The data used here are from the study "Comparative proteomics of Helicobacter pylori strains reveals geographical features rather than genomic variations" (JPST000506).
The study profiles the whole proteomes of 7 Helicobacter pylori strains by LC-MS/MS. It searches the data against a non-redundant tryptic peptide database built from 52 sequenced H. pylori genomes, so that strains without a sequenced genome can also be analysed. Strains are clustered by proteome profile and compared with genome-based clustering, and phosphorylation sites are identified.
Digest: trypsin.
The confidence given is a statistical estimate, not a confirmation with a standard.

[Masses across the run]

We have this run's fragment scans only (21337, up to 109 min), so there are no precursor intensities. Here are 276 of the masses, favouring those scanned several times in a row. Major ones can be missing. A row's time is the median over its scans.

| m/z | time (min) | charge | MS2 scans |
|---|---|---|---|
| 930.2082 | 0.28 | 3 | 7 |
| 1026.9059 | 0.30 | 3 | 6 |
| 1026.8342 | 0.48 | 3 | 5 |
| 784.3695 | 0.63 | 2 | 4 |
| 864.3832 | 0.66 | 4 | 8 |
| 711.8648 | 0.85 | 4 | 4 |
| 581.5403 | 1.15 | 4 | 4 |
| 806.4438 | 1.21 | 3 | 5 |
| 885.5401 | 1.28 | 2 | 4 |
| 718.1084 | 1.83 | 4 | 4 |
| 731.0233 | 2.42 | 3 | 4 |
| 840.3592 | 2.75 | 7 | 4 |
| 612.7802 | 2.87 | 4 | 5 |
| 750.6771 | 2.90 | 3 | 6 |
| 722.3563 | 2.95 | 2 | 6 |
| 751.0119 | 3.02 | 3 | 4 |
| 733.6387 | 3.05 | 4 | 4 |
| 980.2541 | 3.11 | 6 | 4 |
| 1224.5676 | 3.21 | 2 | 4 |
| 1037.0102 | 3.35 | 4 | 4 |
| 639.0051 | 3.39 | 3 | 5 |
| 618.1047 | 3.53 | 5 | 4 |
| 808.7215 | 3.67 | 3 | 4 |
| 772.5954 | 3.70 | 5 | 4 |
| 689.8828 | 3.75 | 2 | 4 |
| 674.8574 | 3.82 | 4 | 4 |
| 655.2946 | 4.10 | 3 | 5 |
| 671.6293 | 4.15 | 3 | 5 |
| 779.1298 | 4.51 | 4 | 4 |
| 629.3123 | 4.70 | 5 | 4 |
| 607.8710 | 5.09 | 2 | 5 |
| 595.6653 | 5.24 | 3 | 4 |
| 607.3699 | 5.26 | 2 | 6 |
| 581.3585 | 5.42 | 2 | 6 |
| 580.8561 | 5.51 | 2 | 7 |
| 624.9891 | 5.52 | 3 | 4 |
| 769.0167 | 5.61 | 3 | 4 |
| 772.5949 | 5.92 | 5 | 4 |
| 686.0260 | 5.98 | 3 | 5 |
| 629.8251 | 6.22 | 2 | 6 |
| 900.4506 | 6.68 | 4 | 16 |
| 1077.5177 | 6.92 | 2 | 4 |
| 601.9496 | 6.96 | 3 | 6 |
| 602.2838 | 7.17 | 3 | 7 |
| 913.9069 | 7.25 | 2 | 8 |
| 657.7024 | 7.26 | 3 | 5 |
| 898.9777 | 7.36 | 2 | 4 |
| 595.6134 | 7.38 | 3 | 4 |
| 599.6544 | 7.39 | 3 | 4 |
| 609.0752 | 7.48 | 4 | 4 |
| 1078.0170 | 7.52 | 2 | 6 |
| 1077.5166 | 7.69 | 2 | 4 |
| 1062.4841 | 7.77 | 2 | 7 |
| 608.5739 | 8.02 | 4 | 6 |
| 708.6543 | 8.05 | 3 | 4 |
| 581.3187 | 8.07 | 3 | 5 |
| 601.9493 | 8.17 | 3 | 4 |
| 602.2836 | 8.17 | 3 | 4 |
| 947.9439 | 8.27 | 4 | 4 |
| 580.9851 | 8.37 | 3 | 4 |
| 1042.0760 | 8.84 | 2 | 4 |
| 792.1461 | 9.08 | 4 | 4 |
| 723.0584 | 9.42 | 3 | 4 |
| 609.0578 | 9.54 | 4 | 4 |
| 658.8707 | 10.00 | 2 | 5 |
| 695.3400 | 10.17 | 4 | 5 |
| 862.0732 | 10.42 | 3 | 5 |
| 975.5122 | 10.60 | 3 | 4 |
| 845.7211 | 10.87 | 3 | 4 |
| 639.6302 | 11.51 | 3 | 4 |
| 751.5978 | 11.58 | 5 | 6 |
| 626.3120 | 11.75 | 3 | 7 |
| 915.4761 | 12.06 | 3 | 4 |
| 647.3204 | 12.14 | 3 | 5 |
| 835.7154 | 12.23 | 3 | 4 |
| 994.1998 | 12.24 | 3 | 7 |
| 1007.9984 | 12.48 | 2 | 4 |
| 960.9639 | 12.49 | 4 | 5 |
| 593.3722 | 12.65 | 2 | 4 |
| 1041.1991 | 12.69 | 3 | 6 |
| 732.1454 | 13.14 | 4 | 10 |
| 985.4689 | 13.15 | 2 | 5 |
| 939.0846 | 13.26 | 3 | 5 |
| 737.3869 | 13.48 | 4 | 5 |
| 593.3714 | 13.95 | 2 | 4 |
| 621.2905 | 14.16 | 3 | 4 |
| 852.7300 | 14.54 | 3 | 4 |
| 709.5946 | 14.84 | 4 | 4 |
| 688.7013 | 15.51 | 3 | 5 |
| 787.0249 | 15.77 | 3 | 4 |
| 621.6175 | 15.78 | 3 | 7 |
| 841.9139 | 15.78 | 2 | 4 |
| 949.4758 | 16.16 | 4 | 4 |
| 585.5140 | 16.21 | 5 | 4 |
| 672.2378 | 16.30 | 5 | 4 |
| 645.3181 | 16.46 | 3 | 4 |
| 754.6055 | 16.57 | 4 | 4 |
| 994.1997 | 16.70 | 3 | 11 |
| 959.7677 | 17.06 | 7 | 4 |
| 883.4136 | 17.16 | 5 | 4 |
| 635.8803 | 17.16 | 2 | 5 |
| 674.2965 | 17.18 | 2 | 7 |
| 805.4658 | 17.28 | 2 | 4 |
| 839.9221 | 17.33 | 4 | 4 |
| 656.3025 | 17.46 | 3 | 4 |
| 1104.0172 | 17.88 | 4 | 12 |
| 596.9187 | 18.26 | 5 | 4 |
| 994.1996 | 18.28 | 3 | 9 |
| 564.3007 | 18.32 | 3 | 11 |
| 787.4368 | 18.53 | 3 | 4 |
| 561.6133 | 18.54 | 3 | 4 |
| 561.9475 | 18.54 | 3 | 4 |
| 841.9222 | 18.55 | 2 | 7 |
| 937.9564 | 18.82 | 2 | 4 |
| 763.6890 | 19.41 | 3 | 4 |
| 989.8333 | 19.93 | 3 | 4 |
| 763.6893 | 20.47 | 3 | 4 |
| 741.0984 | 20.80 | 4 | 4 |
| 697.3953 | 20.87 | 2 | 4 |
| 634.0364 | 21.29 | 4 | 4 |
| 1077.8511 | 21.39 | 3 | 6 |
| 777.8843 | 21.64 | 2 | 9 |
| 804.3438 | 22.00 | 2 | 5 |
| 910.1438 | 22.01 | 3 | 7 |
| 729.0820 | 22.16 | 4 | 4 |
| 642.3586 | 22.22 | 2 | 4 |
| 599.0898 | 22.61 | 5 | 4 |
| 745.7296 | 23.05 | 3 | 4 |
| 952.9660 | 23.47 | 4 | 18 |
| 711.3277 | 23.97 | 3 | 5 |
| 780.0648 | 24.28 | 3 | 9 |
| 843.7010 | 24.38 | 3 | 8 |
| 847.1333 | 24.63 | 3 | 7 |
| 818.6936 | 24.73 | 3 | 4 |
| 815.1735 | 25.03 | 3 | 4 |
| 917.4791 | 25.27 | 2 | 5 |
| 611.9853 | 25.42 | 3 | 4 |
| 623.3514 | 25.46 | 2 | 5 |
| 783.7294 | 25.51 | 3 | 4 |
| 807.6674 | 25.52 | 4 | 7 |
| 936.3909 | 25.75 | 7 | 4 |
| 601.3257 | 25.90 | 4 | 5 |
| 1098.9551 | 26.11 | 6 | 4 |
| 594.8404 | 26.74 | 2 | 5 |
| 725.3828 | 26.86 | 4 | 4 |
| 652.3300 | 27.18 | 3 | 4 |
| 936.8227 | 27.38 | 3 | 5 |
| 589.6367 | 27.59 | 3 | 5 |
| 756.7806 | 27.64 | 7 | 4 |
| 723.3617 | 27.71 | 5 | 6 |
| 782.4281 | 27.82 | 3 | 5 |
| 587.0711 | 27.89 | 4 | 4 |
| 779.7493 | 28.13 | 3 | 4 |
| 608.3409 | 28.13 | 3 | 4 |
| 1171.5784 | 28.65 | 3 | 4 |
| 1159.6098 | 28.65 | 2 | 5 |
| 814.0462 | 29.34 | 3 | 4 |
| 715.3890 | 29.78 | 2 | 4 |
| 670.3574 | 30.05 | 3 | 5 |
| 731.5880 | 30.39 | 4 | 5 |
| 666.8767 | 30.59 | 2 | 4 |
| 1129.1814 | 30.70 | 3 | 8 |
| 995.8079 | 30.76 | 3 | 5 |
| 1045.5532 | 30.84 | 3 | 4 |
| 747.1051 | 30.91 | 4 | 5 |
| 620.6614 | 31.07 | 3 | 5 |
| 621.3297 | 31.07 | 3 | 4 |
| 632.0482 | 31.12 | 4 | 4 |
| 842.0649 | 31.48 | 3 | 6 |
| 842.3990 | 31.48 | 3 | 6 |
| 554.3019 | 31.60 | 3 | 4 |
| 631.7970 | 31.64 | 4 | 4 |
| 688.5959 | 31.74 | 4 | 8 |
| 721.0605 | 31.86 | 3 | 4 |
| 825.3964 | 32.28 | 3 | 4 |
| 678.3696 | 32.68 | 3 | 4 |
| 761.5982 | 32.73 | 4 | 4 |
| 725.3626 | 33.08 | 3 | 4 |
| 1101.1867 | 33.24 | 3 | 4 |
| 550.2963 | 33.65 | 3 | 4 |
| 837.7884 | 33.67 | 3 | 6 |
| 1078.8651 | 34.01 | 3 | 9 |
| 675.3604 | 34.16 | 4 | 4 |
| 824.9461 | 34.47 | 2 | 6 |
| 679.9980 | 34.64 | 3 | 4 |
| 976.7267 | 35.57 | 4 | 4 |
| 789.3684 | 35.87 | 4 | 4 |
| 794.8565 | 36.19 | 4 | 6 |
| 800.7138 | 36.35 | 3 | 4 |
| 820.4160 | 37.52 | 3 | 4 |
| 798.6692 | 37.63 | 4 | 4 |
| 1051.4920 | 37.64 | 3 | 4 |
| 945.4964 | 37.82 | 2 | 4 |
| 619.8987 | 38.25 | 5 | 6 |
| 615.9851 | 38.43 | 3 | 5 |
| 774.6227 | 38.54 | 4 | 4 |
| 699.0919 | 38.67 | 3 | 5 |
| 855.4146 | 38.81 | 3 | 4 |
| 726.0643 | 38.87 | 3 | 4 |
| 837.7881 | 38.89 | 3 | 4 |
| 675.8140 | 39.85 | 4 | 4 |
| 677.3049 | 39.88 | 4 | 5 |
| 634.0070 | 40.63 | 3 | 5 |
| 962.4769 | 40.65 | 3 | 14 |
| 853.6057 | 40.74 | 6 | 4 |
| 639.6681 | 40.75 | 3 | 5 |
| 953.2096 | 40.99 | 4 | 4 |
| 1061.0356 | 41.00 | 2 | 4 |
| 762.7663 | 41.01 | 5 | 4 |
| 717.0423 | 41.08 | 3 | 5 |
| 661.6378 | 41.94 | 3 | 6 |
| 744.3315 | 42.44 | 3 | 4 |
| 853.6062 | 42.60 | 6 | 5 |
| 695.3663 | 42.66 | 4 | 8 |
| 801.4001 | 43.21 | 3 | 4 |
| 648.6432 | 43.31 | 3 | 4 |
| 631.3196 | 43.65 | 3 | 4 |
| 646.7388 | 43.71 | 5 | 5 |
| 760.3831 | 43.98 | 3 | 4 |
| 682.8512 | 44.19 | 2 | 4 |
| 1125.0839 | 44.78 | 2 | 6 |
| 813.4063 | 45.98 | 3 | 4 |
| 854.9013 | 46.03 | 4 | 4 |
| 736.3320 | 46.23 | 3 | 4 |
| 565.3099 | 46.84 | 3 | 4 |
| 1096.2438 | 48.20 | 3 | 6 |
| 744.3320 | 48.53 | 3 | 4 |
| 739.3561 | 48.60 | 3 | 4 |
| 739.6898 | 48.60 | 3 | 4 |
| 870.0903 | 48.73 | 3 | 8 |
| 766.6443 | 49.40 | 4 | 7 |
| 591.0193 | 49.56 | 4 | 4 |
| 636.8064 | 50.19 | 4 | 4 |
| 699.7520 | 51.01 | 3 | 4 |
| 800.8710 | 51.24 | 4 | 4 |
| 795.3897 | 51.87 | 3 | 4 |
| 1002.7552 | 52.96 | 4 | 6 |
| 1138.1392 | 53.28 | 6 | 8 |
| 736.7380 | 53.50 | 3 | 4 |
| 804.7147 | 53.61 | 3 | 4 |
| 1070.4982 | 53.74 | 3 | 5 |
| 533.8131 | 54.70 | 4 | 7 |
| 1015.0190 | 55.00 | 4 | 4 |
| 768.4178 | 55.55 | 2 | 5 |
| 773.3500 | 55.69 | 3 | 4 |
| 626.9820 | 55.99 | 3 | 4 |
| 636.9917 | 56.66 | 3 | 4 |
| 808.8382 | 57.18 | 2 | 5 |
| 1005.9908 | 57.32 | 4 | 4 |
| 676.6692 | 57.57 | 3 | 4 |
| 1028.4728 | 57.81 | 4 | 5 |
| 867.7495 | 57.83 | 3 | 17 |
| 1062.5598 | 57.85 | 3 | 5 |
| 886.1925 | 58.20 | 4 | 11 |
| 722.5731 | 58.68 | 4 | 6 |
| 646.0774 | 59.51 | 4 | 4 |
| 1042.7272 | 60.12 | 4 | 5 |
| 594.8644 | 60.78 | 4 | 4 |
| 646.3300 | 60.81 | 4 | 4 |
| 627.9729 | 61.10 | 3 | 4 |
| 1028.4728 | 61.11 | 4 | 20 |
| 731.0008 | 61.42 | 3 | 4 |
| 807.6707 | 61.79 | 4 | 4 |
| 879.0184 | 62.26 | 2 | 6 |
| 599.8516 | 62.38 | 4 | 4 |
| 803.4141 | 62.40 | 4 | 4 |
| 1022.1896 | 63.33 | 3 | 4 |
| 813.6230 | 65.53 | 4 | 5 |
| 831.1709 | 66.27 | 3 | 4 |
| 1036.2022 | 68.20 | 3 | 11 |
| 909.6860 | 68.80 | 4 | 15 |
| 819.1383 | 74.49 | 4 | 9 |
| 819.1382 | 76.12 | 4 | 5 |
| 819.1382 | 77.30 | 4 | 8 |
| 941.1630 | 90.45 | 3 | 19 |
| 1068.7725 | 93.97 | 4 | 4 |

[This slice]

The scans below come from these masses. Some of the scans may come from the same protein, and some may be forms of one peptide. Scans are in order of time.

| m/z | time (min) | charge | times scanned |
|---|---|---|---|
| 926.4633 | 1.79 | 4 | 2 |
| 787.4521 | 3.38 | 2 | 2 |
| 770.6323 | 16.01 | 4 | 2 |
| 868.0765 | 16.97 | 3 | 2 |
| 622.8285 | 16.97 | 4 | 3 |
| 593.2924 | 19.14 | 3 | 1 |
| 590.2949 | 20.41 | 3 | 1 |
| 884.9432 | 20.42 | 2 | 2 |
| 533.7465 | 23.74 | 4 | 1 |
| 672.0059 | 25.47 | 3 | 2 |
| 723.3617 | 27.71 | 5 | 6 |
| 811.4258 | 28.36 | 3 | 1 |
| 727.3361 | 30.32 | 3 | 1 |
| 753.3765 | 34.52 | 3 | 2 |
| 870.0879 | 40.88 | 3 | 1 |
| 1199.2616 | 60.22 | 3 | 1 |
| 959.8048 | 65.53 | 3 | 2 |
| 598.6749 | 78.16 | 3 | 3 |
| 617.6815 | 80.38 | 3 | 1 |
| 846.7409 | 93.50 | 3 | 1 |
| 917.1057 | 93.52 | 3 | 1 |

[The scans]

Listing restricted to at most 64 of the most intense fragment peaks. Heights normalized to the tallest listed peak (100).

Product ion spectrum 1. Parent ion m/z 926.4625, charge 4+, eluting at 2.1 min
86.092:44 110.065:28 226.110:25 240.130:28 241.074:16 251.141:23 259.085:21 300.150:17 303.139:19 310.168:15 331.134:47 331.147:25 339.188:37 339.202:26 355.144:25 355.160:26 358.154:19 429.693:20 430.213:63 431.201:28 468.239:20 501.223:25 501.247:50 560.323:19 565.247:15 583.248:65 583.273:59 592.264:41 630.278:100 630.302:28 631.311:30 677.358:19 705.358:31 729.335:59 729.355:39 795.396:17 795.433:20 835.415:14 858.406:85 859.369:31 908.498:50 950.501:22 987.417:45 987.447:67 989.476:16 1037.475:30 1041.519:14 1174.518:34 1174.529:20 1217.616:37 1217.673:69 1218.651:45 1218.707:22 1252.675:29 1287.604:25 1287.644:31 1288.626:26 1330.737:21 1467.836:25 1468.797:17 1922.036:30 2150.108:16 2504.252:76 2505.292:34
Plausible peptides:
#1 (+57.02)-IC(+57.02)VAEVEEIVPAGELDPDEIHLPGIYVQHIYK, probability 40%
Fragment annotation: 331.147 -> b2, 355.160 -> int. PAGE, 430.213 -> b3, 501.247 -> b4, 560.323 -> y4, 583.273 -> int. PAGELD, 630.302 -> b5, 705.358 -> int. PDEIHL, 729.355 -> b6, 858.406 -> b7, 950.501 -> y7, 987.447 -> b8, 1217.673 -> y10, 1330.737 -> y11, 1467.836 -> y12, 1922.036 -> y16, 2150.108 -> y18, 2504.252 -> y22

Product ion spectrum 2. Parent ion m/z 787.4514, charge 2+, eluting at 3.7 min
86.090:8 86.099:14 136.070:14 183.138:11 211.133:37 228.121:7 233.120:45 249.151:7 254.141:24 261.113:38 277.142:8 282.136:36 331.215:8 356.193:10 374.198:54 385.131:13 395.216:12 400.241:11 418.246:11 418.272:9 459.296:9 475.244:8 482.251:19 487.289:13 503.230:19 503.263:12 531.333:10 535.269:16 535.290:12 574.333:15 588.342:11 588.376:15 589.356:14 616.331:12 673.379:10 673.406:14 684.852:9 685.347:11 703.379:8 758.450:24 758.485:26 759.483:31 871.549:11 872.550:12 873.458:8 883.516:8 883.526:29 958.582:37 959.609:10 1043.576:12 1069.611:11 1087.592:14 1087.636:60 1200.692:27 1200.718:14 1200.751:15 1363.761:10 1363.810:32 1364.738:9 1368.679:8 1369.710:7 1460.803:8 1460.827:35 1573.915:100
Plausible peptides:
#1 LPYLESLGLGLSALK, probability 99%
Fragment annotation: 356.193 -> b3-H2O, 418.272 -> y4, 459.296 -> a4, 487.289 -> b4, 588.376 -> y6, 616.331 -> b5, 673.379 -> y13-H2O^2, 685.347 -> b6-H2O, 703.379 -> b6, 758.485 -> y8, 871.549 -> y9, 872.550 -> y9 isotope, 873.458 -> b8, 958.582 -> y10, 1043.576 -> b10, 1069.611 -> y11-H2O, 1087.636 -> y11, 1200.718 -> y12, 1363.761 -> y13, 1460.827 -> y14, 1573.915 -> p

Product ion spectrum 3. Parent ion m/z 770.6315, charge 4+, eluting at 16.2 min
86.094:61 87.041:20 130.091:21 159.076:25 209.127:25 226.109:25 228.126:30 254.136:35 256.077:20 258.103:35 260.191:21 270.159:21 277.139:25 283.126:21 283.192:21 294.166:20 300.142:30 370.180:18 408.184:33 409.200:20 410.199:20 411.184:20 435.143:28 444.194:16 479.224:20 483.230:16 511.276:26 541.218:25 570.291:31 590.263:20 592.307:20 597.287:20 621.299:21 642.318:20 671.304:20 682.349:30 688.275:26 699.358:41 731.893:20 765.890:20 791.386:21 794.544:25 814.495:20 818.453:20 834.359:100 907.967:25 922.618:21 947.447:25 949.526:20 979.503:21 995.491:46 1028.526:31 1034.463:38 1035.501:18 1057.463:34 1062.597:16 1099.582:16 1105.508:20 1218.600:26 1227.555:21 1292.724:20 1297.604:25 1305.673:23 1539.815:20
Plausible peptides:
#1 QEPAPVVEEKPAVESGTIIASIYFDFDK, probability 90%
Fragment annotation: 86.094 -> immonium L/I, 258.103 -> b2, 408.184 -> b4-H2O, 409.200 -> y3, 671.304 -> y5, 834.359 -> y6, 947.447 -> y7, 979.503 -> b19-NH3^2, 1034.463 -> y8, 1105.508 -> y9, 1218.600 -> y10

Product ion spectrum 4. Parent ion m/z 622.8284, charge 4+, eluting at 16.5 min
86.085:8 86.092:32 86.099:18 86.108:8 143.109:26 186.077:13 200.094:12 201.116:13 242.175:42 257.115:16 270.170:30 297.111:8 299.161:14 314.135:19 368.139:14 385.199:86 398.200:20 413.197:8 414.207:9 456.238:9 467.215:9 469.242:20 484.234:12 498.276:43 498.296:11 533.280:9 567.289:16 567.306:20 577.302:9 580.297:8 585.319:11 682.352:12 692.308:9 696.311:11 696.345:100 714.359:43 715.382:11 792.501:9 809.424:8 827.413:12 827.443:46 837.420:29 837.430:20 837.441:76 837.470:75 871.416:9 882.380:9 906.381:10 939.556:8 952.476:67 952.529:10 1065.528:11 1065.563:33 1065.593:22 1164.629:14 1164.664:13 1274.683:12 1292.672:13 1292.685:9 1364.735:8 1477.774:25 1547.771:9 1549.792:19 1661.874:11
Plausible peptides:
#1 (+57.02)-IVDLSEIIANAQVIDPSALAHNK, probability 75%
Fragment annotation: 86.099 -> immonium L/I, 385.199 -> b3, 413.197 -> int. IDPS, 456.238 -> int. QVID, 469.242 -> y4, 498.296 -> b4, 533.280 -> y10^2, 567.306 -> b5-H2O, 577.302 -> int. PSALAH, 585.319 -> b5, 682.352 -> y13^2, 696.345 -> b6-H2O, 714.359 -> b6, 809.424 -> b7-H2O, 827.443 -> b7, 837.470 -> y8, 952.476 -> y9, 952.529 -> y18^2, 1065.563 -> y10, 1164.629 -> y11, 1274.683 -> y12-H2O, 1292.685 -> y12, 1477.774 -> y14, 1661.874 -> y16

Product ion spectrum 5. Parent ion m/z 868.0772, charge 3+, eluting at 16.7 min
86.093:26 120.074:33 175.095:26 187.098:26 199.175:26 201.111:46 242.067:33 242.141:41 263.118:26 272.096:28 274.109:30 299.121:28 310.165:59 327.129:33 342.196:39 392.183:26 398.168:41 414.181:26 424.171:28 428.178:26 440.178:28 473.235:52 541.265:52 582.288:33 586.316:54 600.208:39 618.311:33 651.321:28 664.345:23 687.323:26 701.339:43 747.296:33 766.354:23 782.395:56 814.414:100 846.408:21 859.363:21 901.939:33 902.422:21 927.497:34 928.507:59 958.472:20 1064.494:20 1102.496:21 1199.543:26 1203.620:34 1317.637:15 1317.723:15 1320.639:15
Plausible peptides:
#1 GDSVSIQLPNGESDFEILDIYYK, probability 90%
Fragment annotation: 86.093 -> immonium L/I, 428.178 -> b5-H2O, 473.235 -> y3, 541.265 -> b6-H2O, 586.316 -> y4, 651.321 -> y10-NH3^2, 687.323 -> b7, 701.339 -> y5, 782.395 -> b8-H2O, 814.414 -> y6, 901.939 -> y15^2, 927.497 -> y7, 958.472 -> y16^2, 1203.620 -> y9

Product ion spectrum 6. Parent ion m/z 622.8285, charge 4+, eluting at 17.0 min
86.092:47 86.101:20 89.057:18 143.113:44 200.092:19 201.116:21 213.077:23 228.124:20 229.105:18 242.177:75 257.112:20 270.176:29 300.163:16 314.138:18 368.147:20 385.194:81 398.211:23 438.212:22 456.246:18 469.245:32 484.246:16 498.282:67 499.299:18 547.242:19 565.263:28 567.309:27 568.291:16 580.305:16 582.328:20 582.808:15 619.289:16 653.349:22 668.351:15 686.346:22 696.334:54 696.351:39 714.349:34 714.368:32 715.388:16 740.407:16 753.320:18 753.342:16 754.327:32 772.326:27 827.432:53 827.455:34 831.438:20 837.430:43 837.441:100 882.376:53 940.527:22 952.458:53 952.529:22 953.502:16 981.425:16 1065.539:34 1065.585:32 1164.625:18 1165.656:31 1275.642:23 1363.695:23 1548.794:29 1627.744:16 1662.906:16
Plausible peptides:
#1 (+57.02)-IVDLSEIIANAQVIDPSALAHNK, probability 40%
Fragment annotation: 270.176 -> b2, 398.211 -> y3, 469.245 -> y4, 498.282 -> b4, 567.309 -> b5-H2O, 580.305 -> y22^4, 582.328 -> y5, 582.808 -> y11^2, 696.351 -> b6-H2O, 714.368 -> b6, 740.407 -> y7, 827.455 -> b7, 831.438 -> y16^2, 837.441 -> y8, 940.527 -> b8, 952.458 -> y9, 952.529 -> y18^2, 1065.585 -> y10, 1164.625 -> y11, 1275.642 -> y12-NH3, 1363.695 -> y13, 1548.794 -> y15

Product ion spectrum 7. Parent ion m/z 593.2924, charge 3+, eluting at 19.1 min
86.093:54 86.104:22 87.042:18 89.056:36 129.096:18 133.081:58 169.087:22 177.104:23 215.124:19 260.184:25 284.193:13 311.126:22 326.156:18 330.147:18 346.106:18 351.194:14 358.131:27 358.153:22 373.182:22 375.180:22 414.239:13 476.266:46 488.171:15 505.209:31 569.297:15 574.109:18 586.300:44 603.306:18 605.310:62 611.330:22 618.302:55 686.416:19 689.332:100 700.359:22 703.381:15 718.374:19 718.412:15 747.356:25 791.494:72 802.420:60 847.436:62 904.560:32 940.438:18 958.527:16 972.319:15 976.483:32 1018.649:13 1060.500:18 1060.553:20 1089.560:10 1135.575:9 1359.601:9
Plausible peptides:
#1 H(+57.02)YFLALEEIESEIK, probability 40%
#2 (+57.02)-HYFLALEEIESEIK, probability 35%
Fragment annotation under the best match: 351.194 -> y6-NH3^2, 358.153 -> b2, 476.266 -> y4, 505.209 -> b3, 605.310 -> y5, 618.302 -> b4, 689.332 -> b5, 718.412 -> y6, 802.420 -> b6, 847.436 -> y7, 976.483 -> y8, 1060.500 -> b8, 1089.560 -> y9

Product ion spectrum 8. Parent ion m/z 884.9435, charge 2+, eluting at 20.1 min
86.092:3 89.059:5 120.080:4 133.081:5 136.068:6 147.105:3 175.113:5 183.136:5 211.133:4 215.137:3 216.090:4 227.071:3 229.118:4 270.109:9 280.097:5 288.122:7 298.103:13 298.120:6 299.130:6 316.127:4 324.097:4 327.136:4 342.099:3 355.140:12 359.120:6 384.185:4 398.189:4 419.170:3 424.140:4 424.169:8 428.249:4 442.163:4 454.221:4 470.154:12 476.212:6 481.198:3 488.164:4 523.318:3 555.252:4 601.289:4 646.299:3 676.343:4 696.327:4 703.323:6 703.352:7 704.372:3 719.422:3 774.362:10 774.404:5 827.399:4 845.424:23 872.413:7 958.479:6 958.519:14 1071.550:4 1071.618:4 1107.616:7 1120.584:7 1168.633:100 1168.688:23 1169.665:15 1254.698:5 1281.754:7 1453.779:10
Plausible peptides:
#1 EWGDIPIIAAGGIWDR, probability 90%
Fragment annotation: 298.120 -> b2-H2O, 316.127 -> b2, 355.140 -> b3-H2O, 703.352 -> y6, 774.404 -> y7, 827.399 -> y8-H2O, 845.424 -> y8, 958.519 -> y9, 1168.633 -> y11, 1281.754 -> y12, 1453.779 -> y14

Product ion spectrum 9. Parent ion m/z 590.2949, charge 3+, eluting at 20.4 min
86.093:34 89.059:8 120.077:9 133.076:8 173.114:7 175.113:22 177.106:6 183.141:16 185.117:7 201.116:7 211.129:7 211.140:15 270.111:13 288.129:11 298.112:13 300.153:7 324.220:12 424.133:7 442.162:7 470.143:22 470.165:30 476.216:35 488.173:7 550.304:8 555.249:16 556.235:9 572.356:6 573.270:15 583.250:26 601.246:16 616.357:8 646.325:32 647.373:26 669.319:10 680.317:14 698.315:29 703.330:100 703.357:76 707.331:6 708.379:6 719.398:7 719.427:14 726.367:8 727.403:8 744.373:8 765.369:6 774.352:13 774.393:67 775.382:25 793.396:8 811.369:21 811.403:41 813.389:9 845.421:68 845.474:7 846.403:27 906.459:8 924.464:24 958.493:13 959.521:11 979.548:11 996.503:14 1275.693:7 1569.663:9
Same neutral mass as scan 8, in a different charge state and at about the same time. The peaks in common include that scan's y6, y7 and y8.
Plausible peptides:
#1 EWGDIPIIAAGGIWDR, probability 99%
Fragment annotation: 86.093 -> immonium L/I, 288.129 -> a2, 298.112 -> b2-H2O, 470.165 -> b4-H2O, 476.216 -> y3, 488.173 -> b4, 583.250 -> b5-H2O, 601.246 -> b5, 646.325 -> y5, 680.317 -> b6-H2O, 698.315 -> b6, 703.357 -> y6, 727.403 -> y14^2, 774.393 -> y7, 793.396 -> b7-H2O, 811.403 -> b7, 845.421 -> y8, 906.459 -> b8-H2O, 924.464 -> b8, 958.493 -> y9, 1275.693 -> b13-H2O

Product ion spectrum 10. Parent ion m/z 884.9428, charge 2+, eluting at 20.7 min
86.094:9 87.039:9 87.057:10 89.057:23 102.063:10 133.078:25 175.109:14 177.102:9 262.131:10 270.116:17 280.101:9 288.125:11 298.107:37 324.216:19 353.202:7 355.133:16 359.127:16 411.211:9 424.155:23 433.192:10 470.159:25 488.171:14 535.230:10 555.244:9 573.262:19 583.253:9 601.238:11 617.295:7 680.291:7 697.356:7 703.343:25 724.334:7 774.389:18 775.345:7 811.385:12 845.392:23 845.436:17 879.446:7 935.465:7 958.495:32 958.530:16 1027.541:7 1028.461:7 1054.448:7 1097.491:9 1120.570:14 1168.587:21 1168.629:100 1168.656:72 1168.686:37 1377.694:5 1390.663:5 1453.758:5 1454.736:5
The same precursor as scan 8. Recurring here: that scan's y6, y7, y11 and y14.
Plausible peptides:
#1 EWGDIPIIAAGGIWDR, probability 90%
Fragment annotation: 86.094 -> immonium L/I, 355.133 -> b3-H2O, 470.159 -> b4-H2O, 488.171 -> b4, 583.253 -> b5-H2O, 680.291 -> b6-H2O, 703.343 -> y6, 774.389 -> y7, 811.385 -> b7, 958.495 -> y9, 1168.656 -> y11, 1453.758 -> y14

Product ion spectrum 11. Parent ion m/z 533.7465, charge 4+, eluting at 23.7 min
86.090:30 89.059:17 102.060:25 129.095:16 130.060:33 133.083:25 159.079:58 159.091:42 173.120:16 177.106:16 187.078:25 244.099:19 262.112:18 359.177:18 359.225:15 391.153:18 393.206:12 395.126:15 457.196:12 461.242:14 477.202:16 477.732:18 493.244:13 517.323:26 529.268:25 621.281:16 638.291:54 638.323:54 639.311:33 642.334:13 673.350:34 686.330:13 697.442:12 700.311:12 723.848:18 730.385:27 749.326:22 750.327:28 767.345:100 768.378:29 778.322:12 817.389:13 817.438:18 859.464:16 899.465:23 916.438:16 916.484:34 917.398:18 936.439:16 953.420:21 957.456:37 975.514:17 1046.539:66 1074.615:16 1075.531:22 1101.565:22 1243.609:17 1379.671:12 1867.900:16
Plausible peptides: no reliable match

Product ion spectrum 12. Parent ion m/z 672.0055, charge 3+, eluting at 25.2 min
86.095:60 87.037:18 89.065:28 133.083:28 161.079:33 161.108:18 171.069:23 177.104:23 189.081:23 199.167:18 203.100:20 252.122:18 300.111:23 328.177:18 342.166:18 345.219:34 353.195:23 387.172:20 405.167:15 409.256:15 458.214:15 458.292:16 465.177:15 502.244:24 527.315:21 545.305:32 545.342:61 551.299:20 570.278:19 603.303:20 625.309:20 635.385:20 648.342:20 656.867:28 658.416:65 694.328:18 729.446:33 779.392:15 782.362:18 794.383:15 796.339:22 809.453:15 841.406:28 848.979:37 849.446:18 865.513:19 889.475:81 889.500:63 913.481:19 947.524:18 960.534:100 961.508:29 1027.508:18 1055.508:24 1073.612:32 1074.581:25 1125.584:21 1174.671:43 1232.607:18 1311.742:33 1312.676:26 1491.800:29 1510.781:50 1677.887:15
Plausible peptides:
#1 STESVAQHTLAC(+57.02)ALSLLGR, probability 99%
Fragment annotation: 86.095 -> immonium L/I, 345.219 -> y3, 405.167 -> b4, 545.342 -> y5, 658.416 -> y6, 889.500 -> y8, 913.481 -> y17^2, 960.534 -> y9, 1073.612 -> y10, 1174.671 -> y11, 1311.742 -> y12

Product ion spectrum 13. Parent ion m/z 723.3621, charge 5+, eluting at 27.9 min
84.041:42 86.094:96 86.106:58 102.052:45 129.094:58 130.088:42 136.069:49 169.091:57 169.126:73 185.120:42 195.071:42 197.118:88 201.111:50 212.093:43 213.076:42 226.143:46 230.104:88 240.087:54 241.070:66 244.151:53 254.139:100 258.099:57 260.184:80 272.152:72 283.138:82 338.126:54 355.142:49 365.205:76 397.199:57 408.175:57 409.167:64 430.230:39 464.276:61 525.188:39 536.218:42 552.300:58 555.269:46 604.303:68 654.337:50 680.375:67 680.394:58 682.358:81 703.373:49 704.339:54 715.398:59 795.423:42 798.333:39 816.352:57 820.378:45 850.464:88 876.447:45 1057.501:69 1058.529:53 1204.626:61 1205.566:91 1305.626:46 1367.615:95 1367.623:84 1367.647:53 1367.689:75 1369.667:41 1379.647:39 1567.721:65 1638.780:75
Plausible peptides:
#1 QEPAPVVEEKPAVESGTIIASIYFDFDKYEIK, probability 85%
Fragment annotation: 86.094 -> immonium L/I, 130.088 -> y1-NH3, 409.167 -> b4-NH3, 552.300 -> y4, 604.303 -> b6-H2O, 680.394 -> y5, 703.373 -> b7-H2O, 795.423 -> y6, 876.447 -> y14^2, 1057.501 -> y8, 1058.529 -> b21-NH3^2, 1204.626 -> b11, 1367.647 -> y10, 1638.780 -> y13

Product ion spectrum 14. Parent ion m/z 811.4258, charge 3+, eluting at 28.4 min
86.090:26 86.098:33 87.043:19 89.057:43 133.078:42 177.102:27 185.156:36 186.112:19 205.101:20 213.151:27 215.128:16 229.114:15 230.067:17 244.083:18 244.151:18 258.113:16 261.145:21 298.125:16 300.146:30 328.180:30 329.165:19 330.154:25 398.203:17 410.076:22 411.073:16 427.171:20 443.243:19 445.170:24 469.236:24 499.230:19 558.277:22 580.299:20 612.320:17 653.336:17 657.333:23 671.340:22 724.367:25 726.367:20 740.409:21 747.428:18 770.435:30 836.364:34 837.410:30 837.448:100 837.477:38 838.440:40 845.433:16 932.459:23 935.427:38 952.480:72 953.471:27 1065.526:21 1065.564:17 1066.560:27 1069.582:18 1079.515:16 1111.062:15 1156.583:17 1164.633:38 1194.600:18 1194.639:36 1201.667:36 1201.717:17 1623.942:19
Plausible peptides:
#1 IVDLSEIIAN(+0.98)AQVIDPSALAHNK, probability 60%
#2 IVDLSEIIANAQVIDPSALAHNK with an M+1 precursor, probability 15%
#3 IVDLSEIIANAQ(+0.98)VIDPSALAHNK, probability 10%
Fragment annotation under the best match: 86.098 -> immonium L/I, 657.333 -> b6, 740.409 -> y7, 770.435 -> b7, 837.448 -> y8, 952.480 -> y9, 1065.564 -> y10, 1069.582 -> b10, 1164.633 -> y11

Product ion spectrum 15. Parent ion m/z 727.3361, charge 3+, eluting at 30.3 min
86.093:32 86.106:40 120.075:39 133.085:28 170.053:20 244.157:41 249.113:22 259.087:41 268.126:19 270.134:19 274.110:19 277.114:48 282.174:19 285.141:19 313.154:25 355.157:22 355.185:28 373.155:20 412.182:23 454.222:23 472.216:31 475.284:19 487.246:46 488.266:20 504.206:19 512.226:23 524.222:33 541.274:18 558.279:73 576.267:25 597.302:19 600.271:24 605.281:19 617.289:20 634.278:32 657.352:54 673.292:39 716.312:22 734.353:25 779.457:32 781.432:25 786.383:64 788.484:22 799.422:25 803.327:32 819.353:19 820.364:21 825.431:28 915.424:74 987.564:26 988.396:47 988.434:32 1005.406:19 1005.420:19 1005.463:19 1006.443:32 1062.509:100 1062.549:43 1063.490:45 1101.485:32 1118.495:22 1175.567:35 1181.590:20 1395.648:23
Plausible peptides:
#1 WSDLGNFNALFEEVANEPK, probability 90%
Fragment annotation: 412.182 -> int. ANEP, 487.246 -> y4, 558.279 -> y5, 657.352 -> y6, 673.292 -> b6, 803.327 -> b7-NH3, 820.364 -> b7, 915.424 -> y8, 988.434 -> b9-NH3, 1005.463 -> b9, 1062.509 -> y9, 1101.485 -> b10-NH3

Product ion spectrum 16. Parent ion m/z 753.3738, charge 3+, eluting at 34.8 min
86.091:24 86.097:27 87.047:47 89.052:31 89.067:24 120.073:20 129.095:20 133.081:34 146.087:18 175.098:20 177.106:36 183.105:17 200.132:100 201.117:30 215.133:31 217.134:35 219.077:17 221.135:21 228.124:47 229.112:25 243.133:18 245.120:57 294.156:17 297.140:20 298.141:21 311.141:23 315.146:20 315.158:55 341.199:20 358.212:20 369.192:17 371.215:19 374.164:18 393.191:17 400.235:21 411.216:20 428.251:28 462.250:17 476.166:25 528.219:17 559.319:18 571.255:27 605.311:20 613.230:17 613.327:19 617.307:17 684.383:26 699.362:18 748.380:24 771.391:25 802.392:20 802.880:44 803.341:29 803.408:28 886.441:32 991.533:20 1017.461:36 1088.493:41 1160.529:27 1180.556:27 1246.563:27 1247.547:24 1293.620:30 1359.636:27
Plausible peptides:
#1 NISLNIPFISAAMDTVTEH(+57.02)K, probability 20%
#2 NISLNIPFISAAMDTVTE(+57.02)HK, probability 5%
Fragment annotation under the best match: 86.097 -> immonium L/I, 298.141 -> b3-NH3, 341.199 -> y2, 411.216 -> b4-NH3, 428.251 -> b4, 571.255 -> y10-H2O^2, 771.391 -> y6, 802.392 -> y14^2, 886.441 -> y7, 1017.461 -> y8, 1088.493 -> y9, 1246.563 -> y11, 1359.636 -> y12

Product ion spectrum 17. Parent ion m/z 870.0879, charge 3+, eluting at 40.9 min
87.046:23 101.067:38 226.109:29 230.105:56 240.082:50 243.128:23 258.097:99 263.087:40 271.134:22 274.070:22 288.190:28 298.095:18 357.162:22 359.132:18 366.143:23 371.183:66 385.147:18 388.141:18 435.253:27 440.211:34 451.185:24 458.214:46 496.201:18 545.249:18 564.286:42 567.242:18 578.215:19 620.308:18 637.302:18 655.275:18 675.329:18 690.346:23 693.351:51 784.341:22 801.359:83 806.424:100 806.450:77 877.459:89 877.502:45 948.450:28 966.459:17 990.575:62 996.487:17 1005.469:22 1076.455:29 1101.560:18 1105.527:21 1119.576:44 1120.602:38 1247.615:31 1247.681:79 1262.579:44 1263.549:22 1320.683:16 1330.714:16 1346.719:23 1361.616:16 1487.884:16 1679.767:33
Plausible peptides:
#1 (+57.02)-AELSSQQFQGEVQELAIEEFLR, probability 20%
#2 AE(+57.02)LSSQQFQGEVQELAIEEFLR, probability 10%
Fragment annotation under the best match: 440.211 -> b4-H2O, 545.249 -> b5, 693.351 -> y5, 784.341 -> b7-NH3, 801.359 -> b7, 806.450 -> y6, 877.502 -> y7, 948.450 -> b8, 990.575 -> y8, 1119.576 -> y19^2, 1247.681 -> y10, 1262.579 -> b11, 1346.719 -> y11, 1361.616 -> b12

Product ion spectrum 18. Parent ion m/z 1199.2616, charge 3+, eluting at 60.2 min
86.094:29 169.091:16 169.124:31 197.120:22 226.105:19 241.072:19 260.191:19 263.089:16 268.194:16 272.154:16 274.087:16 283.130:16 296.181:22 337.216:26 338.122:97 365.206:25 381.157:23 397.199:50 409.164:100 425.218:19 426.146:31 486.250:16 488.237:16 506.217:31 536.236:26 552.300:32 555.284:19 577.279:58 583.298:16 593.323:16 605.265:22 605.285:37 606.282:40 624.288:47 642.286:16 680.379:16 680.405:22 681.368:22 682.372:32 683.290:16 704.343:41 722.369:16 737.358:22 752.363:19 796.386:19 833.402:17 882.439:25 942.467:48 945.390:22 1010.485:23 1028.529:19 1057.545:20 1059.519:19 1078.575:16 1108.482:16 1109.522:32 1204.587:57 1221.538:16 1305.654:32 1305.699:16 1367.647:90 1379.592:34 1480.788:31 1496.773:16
Plausible peptides:
#1 Q(-17.03)EPAPVVEEKPAVESGTIIASIYFDFDKYEIK, probability 30%
Fragment annotation: 86.094 -> immonium L/I, 409.164 -> b4, 506.217 -> b5, 536.236 -> int. DKYE, 552.300 -> y4, 593.323 -> int. PAPVVE, 605.285 -> b6, 680.405 -> y5, 682.372 -> int. PVVEEK, 833.402 -> b8, 1204.587 -> y9, 1367.647 -> y10

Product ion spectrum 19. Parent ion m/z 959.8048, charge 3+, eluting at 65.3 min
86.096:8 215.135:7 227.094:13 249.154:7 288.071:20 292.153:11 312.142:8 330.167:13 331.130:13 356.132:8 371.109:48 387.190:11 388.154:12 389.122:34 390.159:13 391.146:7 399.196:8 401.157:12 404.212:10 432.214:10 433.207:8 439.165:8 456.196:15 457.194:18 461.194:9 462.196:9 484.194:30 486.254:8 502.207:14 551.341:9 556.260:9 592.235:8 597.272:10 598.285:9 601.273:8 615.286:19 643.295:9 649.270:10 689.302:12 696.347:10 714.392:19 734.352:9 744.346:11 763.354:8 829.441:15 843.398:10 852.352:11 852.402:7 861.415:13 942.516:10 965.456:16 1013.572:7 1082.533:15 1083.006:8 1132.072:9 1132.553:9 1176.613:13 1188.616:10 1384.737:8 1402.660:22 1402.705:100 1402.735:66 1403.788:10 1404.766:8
Plausible peptides:
#1 DGDTILVGGFGLC(+57.02)GIPEYAIDYIYKK, probability 90%
Fragment annotation: 86.096 -> immonium L/I, 389.122 -> b4, 484.194 -> b5-H2O, 502.207 -> b5, 551.341 -> y4, 597.272 -> b6-H2O, 615.286 -> b6, 696.347 -> b7-H2O, 829.441 -> y6, 942.516 -> y7, 1013.572 -> y8, 1082.533 -> y19^2, 1132.072 -> y20^2, 1176.613 -> y9, 1188.616 -> y21^2, 1384.737 -> y11-H2O, 1402.735 -> y11

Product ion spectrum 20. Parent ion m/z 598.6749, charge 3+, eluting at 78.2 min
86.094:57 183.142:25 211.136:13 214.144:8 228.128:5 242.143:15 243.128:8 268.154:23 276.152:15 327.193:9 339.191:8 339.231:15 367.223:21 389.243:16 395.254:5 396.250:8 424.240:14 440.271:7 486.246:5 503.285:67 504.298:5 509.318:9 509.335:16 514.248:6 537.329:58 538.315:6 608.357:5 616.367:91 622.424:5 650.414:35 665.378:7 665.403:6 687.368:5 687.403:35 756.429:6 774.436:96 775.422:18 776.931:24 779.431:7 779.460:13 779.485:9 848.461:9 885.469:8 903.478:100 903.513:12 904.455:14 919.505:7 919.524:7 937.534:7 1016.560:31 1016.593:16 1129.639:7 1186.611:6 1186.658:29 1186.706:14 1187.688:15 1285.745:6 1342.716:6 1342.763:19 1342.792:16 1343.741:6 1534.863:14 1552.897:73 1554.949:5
Plausible peptides:
#1 GAIPIGVGLIESAINLTR, probability 99%
Fragment annotation: 86.094 -> immonium L/I, 242.143 -> b3, 389.243 -> y3, 503.285 -> y4, 537.329 -> int. PIGVGL, 616.367 -> y5, 665.403 -> b8, 687.403 -> y6, 756.429 -> y7-H2O, 774.436 -> y7, 776.931 -> y15^2, 885.469 -> y8-H2O, 903.478 -> y8, 1016.560 -> y9, 1129.639 -> y10, 1186.658 -> y11, 1285.745 -> y12, 1342.763 -> y13, 1534.863 -> y15-H2O, 1552.897 -> y15

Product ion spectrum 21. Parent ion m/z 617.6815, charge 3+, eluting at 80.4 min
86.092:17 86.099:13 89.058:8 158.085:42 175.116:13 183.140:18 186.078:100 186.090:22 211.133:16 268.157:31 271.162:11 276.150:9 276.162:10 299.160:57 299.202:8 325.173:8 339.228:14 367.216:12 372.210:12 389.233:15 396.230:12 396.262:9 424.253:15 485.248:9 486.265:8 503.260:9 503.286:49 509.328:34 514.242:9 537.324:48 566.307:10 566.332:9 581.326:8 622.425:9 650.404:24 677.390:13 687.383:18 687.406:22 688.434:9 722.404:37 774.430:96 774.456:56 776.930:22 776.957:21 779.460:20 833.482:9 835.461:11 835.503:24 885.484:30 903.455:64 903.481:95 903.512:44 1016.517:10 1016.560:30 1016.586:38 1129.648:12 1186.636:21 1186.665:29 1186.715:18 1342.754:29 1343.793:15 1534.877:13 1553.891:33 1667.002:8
Relative to scan 20, this peptide measures about 57.02 Da heavier. Shared peaks include scan 20's y4, y6, y8, y10, y11 and y13.
Plausible peptides:
#1 (+57.02)-GAIPIGVGLIESAINLTR, probability 65%
Fragment annotation: 86.099 -> immonium L/I, 175.116 -> y1, 186.090 -> b2, 276.162 -> y2, 396.230 -> b4, 424.253 -> int. PIGVG, 486.265 -> y4-NH3, 503.286 -> y4, 566.332 -> b6, 687.406 -> y6, 722.404 -> b8, 774.456 -> y7, 776.957 -> y15^2, 833.482 -> y16^2, 835.503 -> b9, 885.484 -> y8-H2O, 903.481 -> y8, 1016.586 -> y9, 1129.648 -> y10, 1186.665 -> y11, 1342.754 -> y13, 1534.877 -> y15-H2O

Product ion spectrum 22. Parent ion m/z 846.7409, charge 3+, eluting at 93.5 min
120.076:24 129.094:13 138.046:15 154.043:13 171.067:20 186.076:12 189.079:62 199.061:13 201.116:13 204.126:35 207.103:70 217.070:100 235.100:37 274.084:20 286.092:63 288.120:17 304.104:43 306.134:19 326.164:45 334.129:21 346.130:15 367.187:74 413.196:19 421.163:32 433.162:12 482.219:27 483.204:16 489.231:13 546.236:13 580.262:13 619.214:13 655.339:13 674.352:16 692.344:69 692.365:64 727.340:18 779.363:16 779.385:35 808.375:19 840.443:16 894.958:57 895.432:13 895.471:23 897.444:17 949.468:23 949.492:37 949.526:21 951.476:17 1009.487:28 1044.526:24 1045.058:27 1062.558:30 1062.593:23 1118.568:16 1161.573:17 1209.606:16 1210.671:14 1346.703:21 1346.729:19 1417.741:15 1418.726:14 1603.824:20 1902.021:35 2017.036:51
Plausible peptides:
#1 SDSFADIGQSIAHFLGLSPLDYGK, probability 90%
Fragment annotation: 482.219 -> y4, 674.352 -> y6-H2O, 692.365 -> y6, 779.385 -> y7, 949.492 -> y9, 949.526 -> y18-H2O^2, 1062.593 -> y10, 1346.703 -> y12, 1417.741 -> y13

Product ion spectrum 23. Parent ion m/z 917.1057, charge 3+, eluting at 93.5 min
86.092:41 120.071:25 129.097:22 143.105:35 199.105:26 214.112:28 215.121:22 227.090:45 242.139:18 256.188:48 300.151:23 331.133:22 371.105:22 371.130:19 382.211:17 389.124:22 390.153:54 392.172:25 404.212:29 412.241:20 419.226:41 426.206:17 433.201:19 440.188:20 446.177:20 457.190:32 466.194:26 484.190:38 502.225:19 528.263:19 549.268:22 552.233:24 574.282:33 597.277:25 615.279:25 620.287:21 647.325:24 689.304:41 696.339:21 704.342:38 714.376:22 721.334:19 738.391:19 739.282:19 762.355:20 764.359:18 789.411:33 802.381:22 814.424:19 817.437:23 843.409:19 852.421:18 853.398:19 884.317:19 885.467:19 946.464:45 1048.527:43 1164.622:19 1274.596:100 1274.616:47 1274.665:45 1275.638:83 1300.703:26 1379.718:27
Compared with scan 19, the neutral mass is about 128.10 Da lighter. Recurring here: scan 19's b4. Shifted by that mass: scan 19's y7 to 814.424 (y6 here), y8 to 885.467 (y7 here), y9 to 1048.527 (y8 here), y11 to 1274.616 (y10 here).
Plausible peptides:
#1 DGDTILVGGFGLC(+57.02)GIPEYAIDYIYK, probability 90%
Fragment annotation: 389.124 -> b4, 597.277 -> b6-H2O, 696.339 -> b7-H2O, 714.376 -> b7, 814.424 -> y6, 885.467 -> y7, 1048.527 -> y8, 1274.616 -> y10

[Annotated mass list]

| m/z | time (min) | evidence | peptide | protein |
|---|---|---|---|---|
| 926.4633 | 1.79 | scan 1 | (+57.02)-IC(+57.02)VAEVEEIVPAGELDPDEIHLPGIYVQHIYK (only a guess) | scoA, if the peptide is right |
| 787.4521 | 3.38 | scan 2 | LPYLESLGLGLSALK | deoB |
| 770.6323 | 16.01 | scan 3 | QEPAPVVEEKPAVESGTIIASIYFDFDK | Outer membrane protein Omp18 (A0A2T6R3Y4) |
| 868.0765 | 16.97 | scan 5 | GDSVSIQLPNGESDFEILDIYYK | a variant or close relative of greA |
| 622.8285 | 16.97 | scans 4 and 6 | (+57.02)-IVDLSEIIANAQVIDPSALAHNK (uncertain) | greA, if the peptide is right |
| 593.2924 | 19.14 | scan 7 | H(+57.02)YFLALEEIESEIK (only a guess) | mannose-1-phosphate guanylyltransferase (A0AAE7TRU3), if the peptide is right |
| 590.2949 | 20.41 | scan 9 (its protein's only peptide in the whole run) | EWGDIPIIAAGGIWDR | 2-nitropropane dioxygenase (A0A2A6VNF3) (or a close relative) (rests on one peptide) |
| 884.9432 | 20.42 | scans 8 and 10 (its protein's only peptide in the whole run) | EWGDIPIIAAGGIWDR | 2-nitropropane dioxygenase (A0A2A6VNF3) (or a close relative) (rests on one peptide) |
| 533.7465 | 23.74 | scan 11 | not assigned | - |
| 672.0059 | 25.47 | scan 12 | STESVAQHTLAC(+57.02)ALSLLGR | D-2-hydroxyacid dehydrogenase (A0A7K1NYY7) |
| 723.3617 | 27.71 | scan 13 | QEPAPVVEEKPAVESGTIIASIYFDFDKYEIK | Outer membrane protein Omp18 (A0A2T6R3Y4) |
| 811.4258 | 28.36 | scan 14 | IVDLSEIIAN(+0.98)AQVIDPSALAHNK (modification uncertain) | greA |
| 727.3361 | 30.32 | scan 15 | WSDLGNFNALFEEVANEPK | a variant or close relative of mannose-1-phosphate guanylyltransferase (A0AAE7TRU3) |
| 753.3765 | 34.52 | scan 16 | NISLNIPFISAAMDTVTEH(+57.02)K (only a guess) | a variant or close relative of guaB, if the peptide is right |
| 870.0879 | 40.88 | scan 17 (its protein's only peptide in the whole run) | (+57.02)-AELSSQQFQGEVQELAIEEFLR (only a guess) | a variant or close relative of DUF2130 domain-containing protein (A0A7K1P1I7), if the peptide is right (rests on one peptide) |
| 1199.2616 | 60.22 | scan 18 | Q(-17.03)EPAPVVEEKPAVESGTIIASIYFDFDKYEIK (only a guess) | Outer membrane protein Omp18 (A0A2T6R3Y4), if the peptide is right |
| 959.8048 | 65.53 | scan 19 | DGDTILVGGFGLC(+57.02)GIPEYAIDYIYKK | scoA |
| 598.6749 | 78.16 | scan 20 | GAIPIGVGLIESAINLTR | Purine-nucleoside phosphorylase (A0A7K1NZK8) |
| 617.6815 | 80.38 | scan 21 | (+57.02)-GAIPIGVGLIESAINLTR (uncertain) | Purine-nucleoside phosphorylase (A0A7K1NZK8), if the peptide is right |
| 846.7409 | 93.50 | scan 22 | SDSFADIGQSIAHFLGLSPLDYGK | a variant or close relative of deoB |
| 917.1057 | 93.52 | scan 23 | DGDTILVGGFGLC(+57.02)GIPEYAIDYIYK | scoA |

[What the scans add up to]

- Scans 2 and 22: 2 peptides of Phosphopentomutase (deoB, A0A377RYI6) or of its close relatives.
- Scans 3 and 13: 2 peptides of Outer membrane protein Omp18 (HK440_06255, A0A2T6R3Y4). These scans cover residues 55-86 of its 179 residues. Scan 18 may belong here too.
- Scans 5 and 14: 2 peptides of Transcription elongation factor GreA (greA, A0AAE7DTQ2) or of its close relatives. Scans 4 and 6 may belong here too.
- Scans 19 and 23: 2 peptides of Succinyl-CoA:3-ketoacid coenzyme A transferase subunit A (scoA, P56006). These scans cover residues 17-42 of its 232 residues. Scan 1 may belong here too.